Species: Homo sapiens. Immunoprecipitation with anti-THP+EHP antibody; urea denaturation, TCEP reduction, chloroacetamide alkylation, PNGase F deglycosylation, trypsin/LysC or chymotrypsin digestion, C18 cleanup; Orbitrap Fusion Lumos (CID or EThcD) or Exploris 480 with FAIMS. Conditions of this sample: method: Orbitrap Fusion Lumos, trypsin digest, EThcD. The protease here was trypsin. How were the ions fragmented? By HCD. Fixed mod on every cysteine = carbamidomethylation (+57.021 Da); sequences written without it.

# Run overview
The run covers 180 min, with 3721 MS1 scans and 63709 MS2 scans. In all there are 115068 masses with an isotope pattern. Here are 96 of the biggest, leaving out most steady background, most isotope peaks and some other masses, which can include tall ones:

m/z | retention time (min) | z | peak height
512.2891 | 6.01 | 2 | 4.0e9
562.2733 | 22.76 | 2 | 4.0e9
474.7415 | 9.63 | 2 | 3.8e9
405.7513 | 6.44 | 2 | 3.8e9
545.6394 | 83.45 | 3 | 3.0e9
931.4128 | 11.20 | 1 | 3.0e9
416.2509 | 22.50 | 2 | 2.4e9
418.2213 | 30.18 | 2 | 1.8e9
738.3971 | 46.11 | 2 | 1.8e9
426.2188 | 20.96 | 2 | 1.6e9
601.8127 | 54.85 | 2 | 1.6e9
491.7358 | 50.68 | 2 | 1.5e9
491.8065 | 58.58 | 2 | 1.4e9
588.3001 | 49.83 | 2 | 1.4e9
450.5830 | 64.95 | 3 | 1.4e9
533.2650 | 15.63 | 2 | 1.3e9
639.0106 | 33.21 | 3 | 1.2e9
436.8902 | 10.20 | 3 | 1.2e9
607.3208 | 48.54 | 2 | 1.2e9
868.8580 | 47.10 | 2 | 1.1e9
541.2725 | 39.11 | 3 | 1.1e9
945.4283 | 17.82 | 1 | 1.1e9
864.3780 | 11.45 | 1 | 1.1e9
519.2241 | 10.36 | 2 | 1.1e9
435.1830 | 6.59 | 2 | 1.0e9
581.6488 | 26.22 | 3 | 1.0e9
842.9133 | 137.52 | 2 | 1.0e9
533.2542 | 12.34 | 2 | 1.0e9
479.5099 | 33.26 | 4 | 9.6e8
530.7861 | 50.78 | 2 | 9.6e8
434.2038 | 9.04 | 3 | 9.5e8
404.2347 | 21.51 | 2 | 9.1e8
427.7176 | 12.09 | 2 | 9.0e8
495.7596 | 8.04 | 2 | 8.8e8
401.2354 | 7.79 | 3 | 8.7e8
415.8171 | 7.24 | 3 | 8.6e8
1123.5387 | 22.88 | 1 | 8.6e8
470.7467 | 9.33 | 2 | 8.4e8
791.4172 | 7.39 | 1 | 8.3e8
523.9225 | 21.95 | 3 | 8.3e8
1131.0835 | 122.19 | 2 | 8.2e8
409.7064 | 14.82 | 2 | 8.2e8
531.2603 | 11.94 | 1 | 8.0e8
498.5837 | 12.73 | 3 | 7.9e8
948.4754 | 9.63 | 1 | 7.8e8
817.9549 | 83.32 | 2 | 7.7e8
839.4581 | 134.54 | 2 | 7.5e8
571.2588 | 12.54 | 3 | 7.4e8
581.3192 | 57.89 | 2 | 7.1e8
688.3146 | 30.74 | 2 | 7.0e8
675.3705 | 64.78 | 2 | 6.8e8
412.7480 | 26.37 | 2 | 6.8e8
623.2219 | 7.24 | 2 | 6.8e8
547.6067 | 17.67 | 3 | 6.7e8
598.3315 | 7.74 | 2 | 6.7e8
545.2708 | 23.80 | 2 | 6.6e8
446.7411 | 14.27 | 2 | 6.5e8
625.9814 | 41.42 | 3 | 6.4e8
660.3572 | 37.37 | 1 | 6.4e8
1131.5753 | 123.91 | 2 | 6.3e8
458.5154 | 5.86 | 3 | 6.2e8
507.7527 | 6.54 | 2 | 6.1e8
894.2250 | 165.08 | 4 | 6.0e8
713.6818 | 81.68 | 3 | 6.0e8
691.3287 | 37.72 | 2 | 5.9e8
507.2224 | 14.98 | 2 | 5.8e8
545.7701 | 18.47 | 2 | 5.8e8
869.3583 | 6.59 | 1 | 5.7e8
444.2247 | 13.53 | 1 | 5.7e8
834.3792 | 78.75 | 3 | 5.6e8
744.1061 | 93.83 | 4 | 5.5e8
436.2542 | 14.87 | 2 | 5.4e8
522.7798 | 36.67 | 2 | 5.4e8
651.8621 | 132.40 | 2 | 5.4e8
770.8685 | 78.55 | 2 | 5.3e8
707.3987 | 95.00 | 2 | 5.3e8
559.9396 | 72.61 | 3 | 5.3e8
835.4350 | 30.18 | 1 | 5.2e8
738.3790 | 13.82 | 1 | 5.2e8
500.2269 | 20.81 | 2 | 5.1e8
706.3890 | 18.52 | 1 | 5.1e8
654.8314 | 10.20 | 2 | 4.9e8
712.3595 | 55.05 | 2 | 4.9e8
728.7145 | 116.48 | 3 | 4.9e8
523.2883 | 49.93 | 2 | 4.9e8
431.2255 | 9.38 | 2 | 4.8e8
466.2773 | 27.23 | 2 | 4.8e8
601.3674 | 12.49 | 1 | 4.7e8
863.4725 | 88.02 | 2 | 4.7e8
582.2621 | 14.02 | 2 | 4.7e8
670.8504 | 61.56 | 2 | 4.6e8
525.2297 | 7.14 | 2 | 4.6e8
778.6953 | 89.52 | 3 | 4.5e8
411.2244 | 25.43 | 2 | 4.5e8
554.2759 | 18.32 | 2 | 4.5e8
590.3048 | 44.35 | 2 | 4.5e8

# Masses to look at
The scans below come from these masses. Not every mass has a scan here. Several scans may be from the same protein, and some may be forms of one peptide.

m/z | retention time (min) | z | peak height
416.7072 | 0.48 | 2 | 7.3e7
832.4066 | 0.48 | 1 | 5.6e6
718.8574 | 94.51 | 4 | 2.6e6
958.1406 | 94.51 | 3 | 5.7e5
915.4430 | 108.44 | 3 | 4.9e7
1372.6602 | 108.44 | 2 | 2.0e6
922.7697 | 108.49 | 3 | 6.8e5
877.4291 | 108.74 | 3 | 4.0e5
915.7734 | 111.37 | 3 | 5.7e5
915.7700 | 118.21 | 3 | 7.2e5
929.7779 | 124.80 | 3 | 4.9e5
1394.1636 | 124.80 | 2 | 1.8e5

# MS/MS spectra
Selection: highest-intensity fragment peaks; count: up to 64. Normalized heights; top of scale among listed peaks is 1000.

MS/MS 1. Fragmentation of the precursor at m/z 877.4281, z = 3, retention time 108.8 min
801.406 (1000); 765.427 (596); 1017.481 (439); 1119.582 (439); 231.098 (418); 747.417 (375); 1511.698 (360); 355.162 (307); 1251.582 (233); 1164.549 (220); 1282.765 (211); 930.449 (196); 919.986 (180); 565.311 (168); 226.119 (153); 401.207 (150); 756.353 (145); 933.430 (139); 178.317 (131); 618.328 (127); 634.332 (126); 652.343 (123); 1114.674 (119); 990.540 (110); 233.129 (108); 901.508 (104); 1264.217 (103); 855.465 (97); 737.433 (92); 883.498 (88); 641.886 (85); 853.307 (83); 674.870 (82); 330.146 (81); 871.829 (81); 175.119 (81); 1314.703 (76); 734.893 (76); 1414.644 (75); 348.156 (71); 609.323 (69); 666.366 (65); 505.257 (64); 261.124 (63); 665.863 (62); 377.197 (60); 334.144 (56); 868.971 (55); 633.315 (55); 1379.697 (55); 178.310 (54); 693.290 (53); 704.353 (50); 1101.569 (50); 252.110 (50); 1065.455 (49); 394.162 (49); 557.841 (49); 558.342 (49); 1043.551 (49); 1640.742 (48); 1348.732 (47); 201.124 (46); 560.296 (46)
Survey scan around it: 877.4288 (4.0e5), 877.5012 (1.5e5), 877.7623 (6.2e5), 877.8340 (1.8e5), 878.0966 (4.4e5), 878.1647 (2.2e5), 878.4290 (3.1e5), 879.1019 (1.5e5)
Assigned peaks: 175.119 -> y1+, 201.124 -> internal SL, 226.119 -> internal PQ, 233.129 -> internal PY-CO, 252.110 -> b2+, 261.124 -> internal PY, 330.146 -> internal PYS-H2O, 348.156 -> internal PYS, 355.162 -> internal PQE, 377.197 -> y3+, 401.207 -> y7++, 505.257 -> y4+, 560.296 -> b10++, 565.311 -> b5+, 633.315 -> y5+, 634.332 -> b6-H2O+, 652.343 -> b6+, 704.353 -> y6+, 737.433 -> a7+, 747.417 -> b7-H2O+, 756.353 -> y13++, 765.427 -> b7+, 801.406 -> y7+, 930.449 -> y8+, 933.430 -> y16++, 990.540 -> b9+, 1017.481 -> y9+, 1101.569 -> b10-H2O+, 1119.582 -> b10+, 1164.549 -> y10+, 1251.582 -> y11+, 1379.697 -> b12+, 1414.644 -> y12+, 1511.698 -> y13+, 1640.742 -> y14+
Leading candidate: HNSLLSLPQEPYSFSEPAQQAMR
Certainty: 99%

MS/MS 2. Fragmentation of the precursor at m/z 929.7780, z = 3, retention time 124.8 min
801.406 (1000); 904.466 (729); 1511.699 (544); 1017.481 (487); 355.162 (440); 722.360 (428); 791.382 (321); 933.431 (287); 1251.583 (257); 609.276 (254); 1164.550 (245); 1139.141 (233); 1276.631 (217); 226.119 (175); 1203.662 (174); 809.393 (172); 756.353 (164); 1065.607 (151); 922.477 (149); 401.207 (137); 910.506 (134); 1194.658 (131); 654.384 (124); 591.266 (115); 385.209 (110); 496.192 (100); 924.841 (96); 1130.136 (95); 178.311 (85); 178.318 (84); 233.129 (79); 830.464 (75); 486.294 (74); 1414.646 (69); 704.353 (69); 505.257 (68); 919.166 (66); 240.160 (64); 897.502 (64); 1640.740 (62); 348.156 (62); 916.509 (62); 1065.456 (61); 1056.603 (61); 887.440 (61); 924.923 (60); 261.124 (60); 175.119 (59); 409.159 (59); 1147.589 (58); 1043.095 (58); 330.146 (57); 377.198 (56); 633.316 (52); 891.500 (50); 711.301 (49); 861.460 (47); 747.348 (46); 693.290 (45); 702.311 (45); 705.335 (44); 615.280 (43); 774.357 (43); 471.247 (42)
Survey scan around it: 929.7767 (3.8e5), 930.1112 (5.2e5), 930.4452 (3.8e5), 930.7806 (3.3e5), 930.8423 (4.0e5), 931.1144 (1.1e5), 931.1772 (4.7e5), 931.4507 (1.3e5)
Relative to scan 1, this peptide measures about 157.05 Da heavier. The peaks in common include scan 1's y9+, y10+, y11+, y12+, y13+, y13++, y14+ and y16++. Shifted by that mass: that scan's b2+ to 409.159 (b3+ here), b5+ to 722.360 (b6+ here), b6+ to 809.393 (b7+ here), b7+ to 922.477 (b8+ here), b9+ to 1147.589 (b10+ here).
Assigned peaks: 175.119 -> y1+, 226.119 -> internal PQ, 233.129 -> internal PY-CO, 261.124 -> internal PY, 330.146 -> internal PYS-H2O, 348.156 -> internal PYS, 355.162 -> internal PQE, 377.198 -> y3+, 401.207 -> y7++, 409.159 -> b3+, 496.192 -> b4+, 505.257 -> y4+, 591.266 -> b5-H2O+, 609.276 -> b5+, 615.280 -> internal PQEPY, 633.316 -> y5+, 702.311 -> internal PQEPYS, 704.353 -> y6+, 705.335 -> b6-NH3+, 711.301 -> internal PYSFSE, 722.360 -> b6+, 747.348 -> y13-H2O++, 756.353 -> y13++, 791.382 -> b7-H2O+, 801.406 -> y7+, 809.393 -> b7+, 904.466 -> b8-H2O+, 922.477 -> b8+, 924.923 -> y16-NH3++, 933.431 -> y16++, 1017.481 -> y9+, 1147.589 -> b10+, 1164.550 -> y10+, 1251.583 -> y11+, 1276.631 -> b11+, 1414.646 -> y12+, 1511.699 -> y13+, 1640.740 -> y14+
Leading candidate: [+43.0058]-NHNSLLSLPQEPYSFSEPAQQAMR
Certainty: 85%
Other possibilities: another sequence or form (15%)

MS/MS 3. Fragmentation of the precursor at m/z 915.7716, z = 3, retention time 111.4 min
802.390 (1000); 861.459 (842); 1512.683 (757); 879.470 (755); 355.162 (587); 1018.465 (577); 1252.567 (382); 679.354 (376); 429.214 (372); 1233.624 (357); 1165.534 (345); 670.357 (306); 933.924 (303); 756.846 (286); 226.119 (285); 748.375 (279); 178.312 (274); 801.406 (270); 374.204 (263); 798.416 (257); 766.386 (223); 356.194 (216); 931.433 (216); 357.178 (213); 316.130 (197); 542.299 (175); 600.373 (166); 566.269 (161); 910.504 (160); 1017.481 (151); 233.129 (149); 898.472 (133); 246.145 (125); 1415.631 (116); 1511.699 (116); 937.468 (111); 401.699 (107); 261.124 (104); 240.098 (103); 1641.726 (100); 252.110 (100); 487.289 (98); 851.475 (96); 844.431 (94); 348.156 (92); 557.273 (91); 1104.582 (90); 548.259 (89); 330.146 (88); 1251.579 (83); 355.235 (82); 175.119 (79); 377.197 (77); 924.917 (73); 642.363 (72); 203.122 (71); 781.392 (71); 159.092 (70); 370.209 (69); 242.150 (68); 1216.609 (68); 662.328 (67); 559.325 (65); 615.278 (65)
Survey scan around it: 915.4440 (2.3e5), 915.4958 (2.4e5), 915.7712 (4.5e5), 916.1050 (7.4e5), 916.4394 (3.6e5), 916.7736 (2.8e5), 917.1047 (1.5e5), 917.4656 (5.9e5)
Assigned peaks: 175.119 -> y1+, 226.119 -> internal PQ, 233.129 -> internal PY-CO, 252.110 -> b2+, 261.124 -> internal PY, 330.146 -> internal PYS-H2O, 348.156 -> internal PYS, 355.162 -> internal PQE, 377.197 -> y3+, 401.699 -> y7++, 548.259 -> b5-H2O+, 566.269 -> b5+, 615.278 -> internal PQEPY, 662.328 -> b6-NH3+, 679.354 -> b6+, 748.375 -> b7-H2O+, 756.846 -> y13++, 766.386 -> b7+, 802.390 -> y7+, 851.475 -> a8+, 861.459 -> b8-H2O+, 879.470 -> b8+, 924.917 -> y16-H2O++, 931.433 -> y8+, 933.924 -> y16++, 1018.465 -> y9+, 1104.582 -> b10+, 1165.534 -> y10+, 1216.609 -> b11-NH3+, 1233.624 -> b11+, 1252.567 -> y11+, 1415.631 -> y12+, 1512.683 -> y13+, 1641.726 -> y14+
Leading candidate: NHNSLLSLPQEPYSFSEPAQQ[+0.9840]AMR
Certainty: 55%
Other possibilities: NHNSLLSLPQEPYSFSEPAQ[+0.9840]QAMR (40%)

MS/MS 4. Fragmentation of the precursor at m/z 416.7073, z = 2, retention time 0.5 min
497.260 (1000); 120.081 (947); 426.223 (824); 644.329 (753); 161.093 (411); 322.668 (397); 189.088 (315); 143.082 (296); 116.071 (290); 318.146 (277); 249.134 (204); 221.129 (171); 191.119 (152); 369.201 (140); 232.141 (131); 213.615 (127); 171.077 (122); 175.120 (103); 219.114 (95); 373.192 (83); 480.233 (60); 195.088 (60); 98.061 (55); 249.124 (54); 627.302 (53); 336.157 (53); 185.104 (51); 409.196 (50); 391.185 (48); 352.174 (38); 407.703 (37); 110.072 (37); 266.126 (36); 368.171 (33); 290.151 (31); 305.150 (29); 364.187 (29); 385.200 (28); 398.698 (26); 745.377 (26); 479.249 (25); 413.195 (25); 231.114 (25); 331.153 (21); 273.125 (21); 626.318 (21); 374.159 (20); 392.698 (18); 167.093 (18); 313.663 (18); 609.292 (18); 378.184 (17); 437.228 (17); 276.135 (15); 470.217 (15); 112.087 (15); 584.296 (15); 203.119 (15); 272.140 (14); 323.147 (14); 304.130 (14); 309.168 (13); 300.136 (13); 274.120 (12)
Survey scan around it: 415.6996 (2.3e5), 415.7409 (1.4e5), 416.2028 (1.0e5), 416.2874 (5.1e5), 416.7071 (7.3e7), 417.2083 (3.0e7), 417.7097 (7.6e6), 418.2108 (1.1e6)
Assigned peaks: 110.072 -> H immonium, 112.087 -> R-NH3 immonium, 120.081 -> F immonium, 161.093 -> a2+, 167.093 -> internal GH-CO, 171.077 -> b2-H2O+, 175.120 -> y1+, 189.088 -> b2+, 191.119 -> internal FA-CO, 195.088 -> internal GH, 213.615 -> y4++, 219.114 -> internal FA, 221.129 -> internal TF-CO, 231.114 -> internal TF-H2O, 232.141 -> y2+, 249.124 -> internal TF, 249.134 -> y5++, 266.126 -> internal AGH, 276.135 -> internal FAG, 318.146 -> b3-H2O+, 322.668 -> y6++, 323.147 -> internal AGHG, 336.157 -> b3+, 352.174 -> y3-NH3+, 364.187 -> y7-H2O++, 369.201 -> y3+, 373.192 -> y7++, 407.703 -> prec-H2O++, 409.196 -> y4-NH3+, 413.195 -> internal FAGH, 426.223 -> y4+, 480.233 -> y5-NH3+, 497.260 -> y5+, 627.302 -> y6-NH3+, 644.329 -> y6+, 745.377 -> y7+
Leading candidate: STFAGHGR
Certainty: 99%

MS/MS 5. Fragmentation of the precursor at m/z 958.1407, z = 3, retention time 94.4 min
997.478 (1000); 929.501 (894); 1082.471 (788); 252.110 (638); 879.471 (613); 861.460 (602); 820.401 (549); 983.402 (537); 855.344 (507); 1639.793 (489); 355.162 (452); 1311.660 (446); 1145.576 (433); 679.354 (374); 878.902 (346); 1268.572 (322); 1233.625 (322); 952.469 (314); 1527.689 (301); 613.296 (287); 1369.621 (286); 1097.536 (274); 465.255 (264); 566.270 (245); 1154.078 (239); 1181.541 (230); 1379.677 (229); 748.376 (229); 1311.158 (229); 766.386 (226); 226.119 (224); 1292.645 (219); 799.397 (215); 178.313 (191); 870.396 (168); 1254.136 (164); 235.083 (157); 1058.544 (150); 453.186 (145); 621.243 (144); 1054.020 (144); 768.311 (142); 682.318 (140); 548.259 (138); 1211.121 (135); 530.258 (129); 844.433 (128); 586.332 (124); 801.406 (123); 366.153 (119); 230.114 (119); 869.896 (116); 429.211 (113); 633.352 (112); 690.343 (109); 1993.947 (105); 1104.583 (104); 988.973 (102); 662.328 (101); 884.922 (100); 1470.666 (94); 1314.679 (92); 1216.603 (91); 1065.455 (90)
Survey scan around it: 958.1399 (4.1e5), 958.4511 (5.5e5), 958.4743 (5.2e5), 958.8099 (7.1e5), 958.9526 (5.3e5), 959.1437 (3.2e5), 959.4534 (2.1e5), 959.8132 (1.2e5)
Assigned peaks: 226.119 -> internal PQ, 235.083 -> b2-NH3+, 252.110 -> b2+, 355.162 -> internal PQE, 366.153 -> b3+, 453.186 -> b4+, 465.255 -> y8++, 548.259 -> b5-H2O+, 566.270 -> b5+, 633.352 -> y5+, 662.328 -> b6-NH3+, 679.354 -> b6+, 690.343 -> y12++, 748.376 -> b7-H2O+, 766.386 -> b7+, 820.401 -> y14++, 861.460 -> b8-H2O+, 879.471 -> b8+, 884.922 -> y15++, 929.501 -> y8+, 952.469 -> prec-NH3+++, 988.973 -> y17-NH3++, 997.478 -> y17++, 1054.020 -> y18++, 1058.544 -> y9+, 1097.536 -> y19++, 1104.583 -> b10+, 1145.576 -> y10+, 1154.078 -> y20++, 1216.603 -> b11-NH3+, 1233.625 -> b11+, 1254.136 -> y22++, 1292.645 -> y11+, 1311.158 -> y23++, 1311.660 -> y23++ 13C, 1379.677 -> y12+, 1639.793 -> y14+, 1993.947 -> y17+
Leading candidate: NHNSLLSLPQEPYSFSEPAQQAMRK
Certainty: 99%

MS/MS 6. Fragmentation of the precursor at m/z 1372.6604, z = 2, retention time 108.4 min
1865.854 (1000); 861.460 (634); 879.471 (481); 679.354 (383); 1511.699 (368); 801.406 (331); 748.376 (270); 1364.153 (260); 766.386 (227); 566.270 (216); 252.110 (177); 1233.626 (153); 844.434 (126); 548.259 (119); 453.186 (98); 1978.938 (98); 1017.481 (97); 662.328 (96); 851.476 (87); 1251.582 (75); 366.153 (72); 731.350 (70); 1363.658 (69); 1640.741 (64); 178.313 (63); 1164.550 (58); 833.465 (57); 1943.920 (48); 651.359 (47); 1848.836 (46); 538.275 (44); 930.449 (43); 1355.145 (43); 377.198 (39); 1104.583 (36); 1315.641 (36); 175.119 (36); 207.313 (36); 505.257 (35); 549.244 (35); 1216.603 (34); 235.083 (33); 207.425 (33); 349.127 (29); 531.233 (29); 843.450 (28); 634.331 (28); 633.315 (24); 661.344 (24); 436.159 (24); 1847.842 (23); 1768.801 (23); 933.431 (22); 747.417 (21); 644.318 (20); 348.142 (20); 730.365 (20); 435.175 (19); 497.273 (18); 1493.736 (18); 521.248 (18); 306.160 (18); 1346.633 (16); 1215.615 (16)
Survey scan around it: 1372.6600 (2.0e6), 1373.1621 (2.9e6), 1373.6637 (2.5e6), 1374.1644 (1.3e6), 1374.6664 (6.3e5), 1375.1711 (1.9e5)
Compared with scan 2, the neutral mass is about 43.01 Da lighter. Recurring here: that scan's y5+, y7+, y9+, y10+, y11+, y13+, y14+ and y16++. Moved by the same mass: scan 2's b3+ to 366.153, b4+ to 453.186, b5+ to 566.270, b6+ to 679.354, b7+ to 766.386.
Assigned peaks: 175.119 -> y1+, 235.083 -> b2-NH3+, 252.110 -> b2+, 306.160 -> y2+, 348.142 -> b3-H2O+, 349.127 -> b3-NH3+, 366.153 -> b3+, 377.198 -> y3+, 435.175 -> b4-H2O+, 436.159 -> b4-NH3+, 453.186 -> b4+, 505.257 -> y4+, 538.275 -> a5+, 548.259 -> b5-H2O+, 549.244 -> b5-NH3+, 566.270 -> b5+, 633.315 -> y5+, 651.359 -> a6+, 661.344 -> b6-H2O+, 662.328 -> b6-NH3+, 679.354 -> b6+, 748.376 -> b7-H2O+, 766.386 -> b7+, 801.406 -> y7+, 851.476 -> a8+, 861.460 -> b8-H2O+, 879.471 -> b8+, 930.449 -> y8+, 933.431 -> y16++, 1017.481 -> y9+, 1104.583 -> b10+, 1164.550 -> y10+, 1215.615 -> b11-H2O+, 1216.603 -> b11-NH3+, 1233.626 -> b11+, 1251.582 -> y11+, 1315.641 -> y23++, 1363.658 -> prec-H2O++, 1364.153 -> prec-NH3++, 1493.736 -> b13+, 1511.699 -> y13+, 1640.741 -> y14+, 1768.801 -> y15+, 1847.842 -> y16-H2O+, 1848.836 -> y16-NH3+, 1865.854 -> y16+, 1943.920 -> b17+, 1978.938 -> y17+
Leading candidate: NHNSLLSLPQEPYSFSEPAQQAMR
Certainty: 99%

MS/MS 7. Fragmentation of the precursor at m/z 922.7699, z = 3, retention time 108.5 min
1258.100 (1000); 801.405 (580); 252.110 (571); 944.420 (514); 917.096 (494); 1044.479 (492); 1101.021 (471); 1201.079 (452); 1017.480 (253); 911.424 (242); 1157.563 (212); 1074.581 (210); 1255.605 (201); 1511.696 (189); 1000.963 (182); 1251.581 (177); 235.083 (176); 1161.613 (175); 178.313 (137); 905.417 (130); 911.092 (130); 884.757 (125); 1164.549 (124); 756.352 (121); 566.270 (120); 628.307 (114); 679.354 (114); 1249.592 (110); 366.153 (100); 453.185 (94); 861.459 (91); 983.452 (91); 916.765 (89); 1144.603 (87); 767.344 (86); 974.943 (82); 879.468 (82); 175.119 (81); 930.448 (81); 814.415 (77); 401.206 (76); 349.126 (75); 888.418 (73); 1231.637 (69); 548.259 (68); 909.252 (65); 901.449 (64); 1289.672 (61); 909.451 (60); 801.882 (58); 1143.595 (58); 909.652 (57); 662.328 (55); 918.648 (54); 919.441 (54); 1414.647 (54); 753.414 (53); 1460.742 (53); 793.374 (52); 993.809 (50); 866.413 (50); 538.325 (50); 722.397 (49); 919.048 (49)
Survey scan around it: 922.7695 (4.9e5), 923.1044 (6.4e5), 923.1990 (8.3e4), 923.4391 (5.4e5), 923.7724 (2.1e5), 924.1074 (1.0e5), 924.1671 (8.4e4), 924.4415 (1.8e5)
Against scan 6, this peptide measures about 21.98 Da heavier. Recurring here: scan 6's b8+, y1+, y7+, y8+, y9+, y10+, y11+ and y13+. Moved by the same mass, divided by the ion's charge: scan 6's b11+ to 1255.605, y16++ to 944.420.
Assigned peaks: 175.119 -> y1+, 235.083 -> b2-NH3+, 252.110 -> b2+, 349.126 -> b3-NH3+, 366.153 -> b3+, 401.206 -> y7++, 453.185 -> b4+, 548.259 -> b5-H2O+, 566.270 -> b5+, 628.307 -> b11++, 662.328 -> b6-NH3+, 679.354 -> b6+, 756.352 -> y13++, 793.374 -> b14-NH3++, 801.405 -> y7+, 801.882 -> b14++, 861.459 -> b8-H2O+, 866.413 -> b15-H2O++, 879.468 -> b8+, 884.757 -> y23+++, 916.765 -> prec-H2O+++, 917.096 -> prec-NH3+++, 930.448 -> y8+, 944.420 -> y16++, 974.943 -> b17-NH3++, 983.452 -> b17++, 1000.963 -> y17++, 1017.480 -> y9+, 1044.479 -> y18++, 1101.021 -> y19++, 1157.563 -> y20++, 1164.549 -> y10+, 1201.079 -> y21++, 1249.592 -> y22-NH3++, 1251.581 -> y11+, 1255.605 -> b11+, 1258.100 -> y22++, 1414.647 -> y12+, 1511.696 -> y13+
Leading candidate: NHNSLLSLPQEPYSFSEPAQQAMR, carrying a sodium ion in place of a proton (+21.982 Da) at an undetermined site
Certainty: 90%

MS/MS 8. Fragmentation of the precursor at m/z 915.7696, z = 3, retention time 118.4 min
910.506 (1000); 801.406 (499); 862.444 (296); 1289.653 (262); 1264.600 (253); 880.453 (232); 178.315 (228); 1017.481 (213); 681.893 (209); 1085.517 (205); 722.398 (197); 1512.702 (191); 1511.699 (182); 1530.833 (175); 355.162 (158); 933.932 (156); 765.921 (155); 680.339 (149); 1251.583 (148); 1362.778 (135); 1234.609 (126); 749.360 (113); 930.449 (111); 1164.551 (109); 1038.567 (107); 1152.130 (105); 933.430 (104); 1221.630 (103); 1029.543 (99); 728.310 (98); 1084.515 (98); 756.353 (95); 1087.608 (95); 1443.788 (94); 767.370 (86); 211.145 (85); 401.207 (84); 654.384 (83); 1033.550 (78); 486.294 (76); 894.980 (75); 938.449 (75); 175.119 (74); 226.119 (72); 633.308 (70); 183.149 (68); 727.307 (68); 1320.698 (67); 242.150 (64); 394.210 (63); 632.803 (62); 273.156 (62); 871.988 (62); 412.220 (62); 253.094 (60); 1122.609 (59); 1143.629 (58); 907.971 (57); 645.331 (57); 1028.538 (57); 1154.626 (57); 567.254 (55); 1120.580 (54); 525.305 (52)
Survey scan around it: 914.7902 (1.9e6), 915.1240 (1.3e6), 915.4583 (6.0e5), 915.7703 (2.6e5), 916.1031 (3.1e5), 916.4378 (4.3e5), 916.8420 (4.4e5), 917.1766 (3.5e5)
Against scan 6, this peptide measures about 0.98 Da heavier. The peaks in common include scan 6's y1+, y7+, y8+, y9+, y10+, y11+, y13+ and y16++. Moved by the same mass: scan 6's b2+ to 253.094, b5+ to 567.254, b6+ to 680.339, b7+ to 767.370, b8+ to 880.453.
Assigned peaks: 175.119 -> y1+, 253.094 -> b2+, 355.162 -> internal PQE, 401.207 -> y7++, 567.254 -> b5+, 680.339 -> b6+, 749.360 -> b7-H2O+, 756.353 -> y13++, 767.370 -> b7+, 801.406 -> y7+, 862.444 -> b8-H2O+, 880.453 -> b8+, 930.449 -> y8+, 933.430 -> y16++, 933.932 -> y16++ 13C, 1017.481 -> y9+, 1164.551 -> y10+, 1234.609 -> b11+, 1251.583 -> y11+, 1511.699 -> y13+, 1512.702 -> y13+ 13C
Leading candidate: N[+0.9840]HNSLLSLPQEPYSFSEPAQQAMR
Certainty: 95%

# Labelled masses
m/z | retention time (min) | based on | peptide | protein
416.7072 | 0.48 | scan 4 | STFAGHGR | GAA
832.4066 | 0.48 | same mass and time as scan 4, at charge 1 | STFAGHGR | GAA
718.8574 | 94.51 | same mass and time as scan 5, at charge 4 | NHNSLLSLPQEPYSFSEPAQQAMRK | GAA
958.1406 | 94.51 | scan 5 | NHNSLLSLPQEPYSFSEPAQQAMRK | GAA
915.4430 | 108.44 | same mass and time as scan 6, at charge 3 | NHNSLLSLPQEPYSFSEPAQQAMR | GAA
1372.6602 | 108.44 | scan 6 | NHNSLLSLPQEPYSFSEPAQQAMR | GAA
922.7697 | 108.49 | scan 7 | NHNSLLSLPQEPYSFSEPAQQAMR, carrying a sodium ion in place of a proton (+21.982 Da) at an undetermined site | GAA
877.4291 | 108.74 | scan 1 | HNSLLSLPQEPYSFSEPAQQAMR | GAA
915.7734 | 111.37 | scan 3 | NHNSLLSLPQEPYSFSEPAQQ[+0.9840]AMR (site uncertain) | GAA
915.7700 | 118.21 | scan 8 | N[+0.9840]HNSLLSLPQEPYSFSEPAQQAMR | GAA
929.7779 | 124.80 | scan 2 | [+43.0058]-NHNSLLSLPQEPYSFSEPAQQAMR | GAA
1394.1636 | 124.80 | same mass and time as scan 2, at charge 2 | [+43.0058]-NHNSLLSLPQEPYSFSEPAQQAMR | GAA

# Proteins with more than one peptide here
- Scans 1, 2, 3, 4, 5, 6, 7 and 8: 4 peptides of Lysosomal alpha-glucosidase (GAA, P10253). These scans cover residues 601-608 and 673-697 of its 952 residues.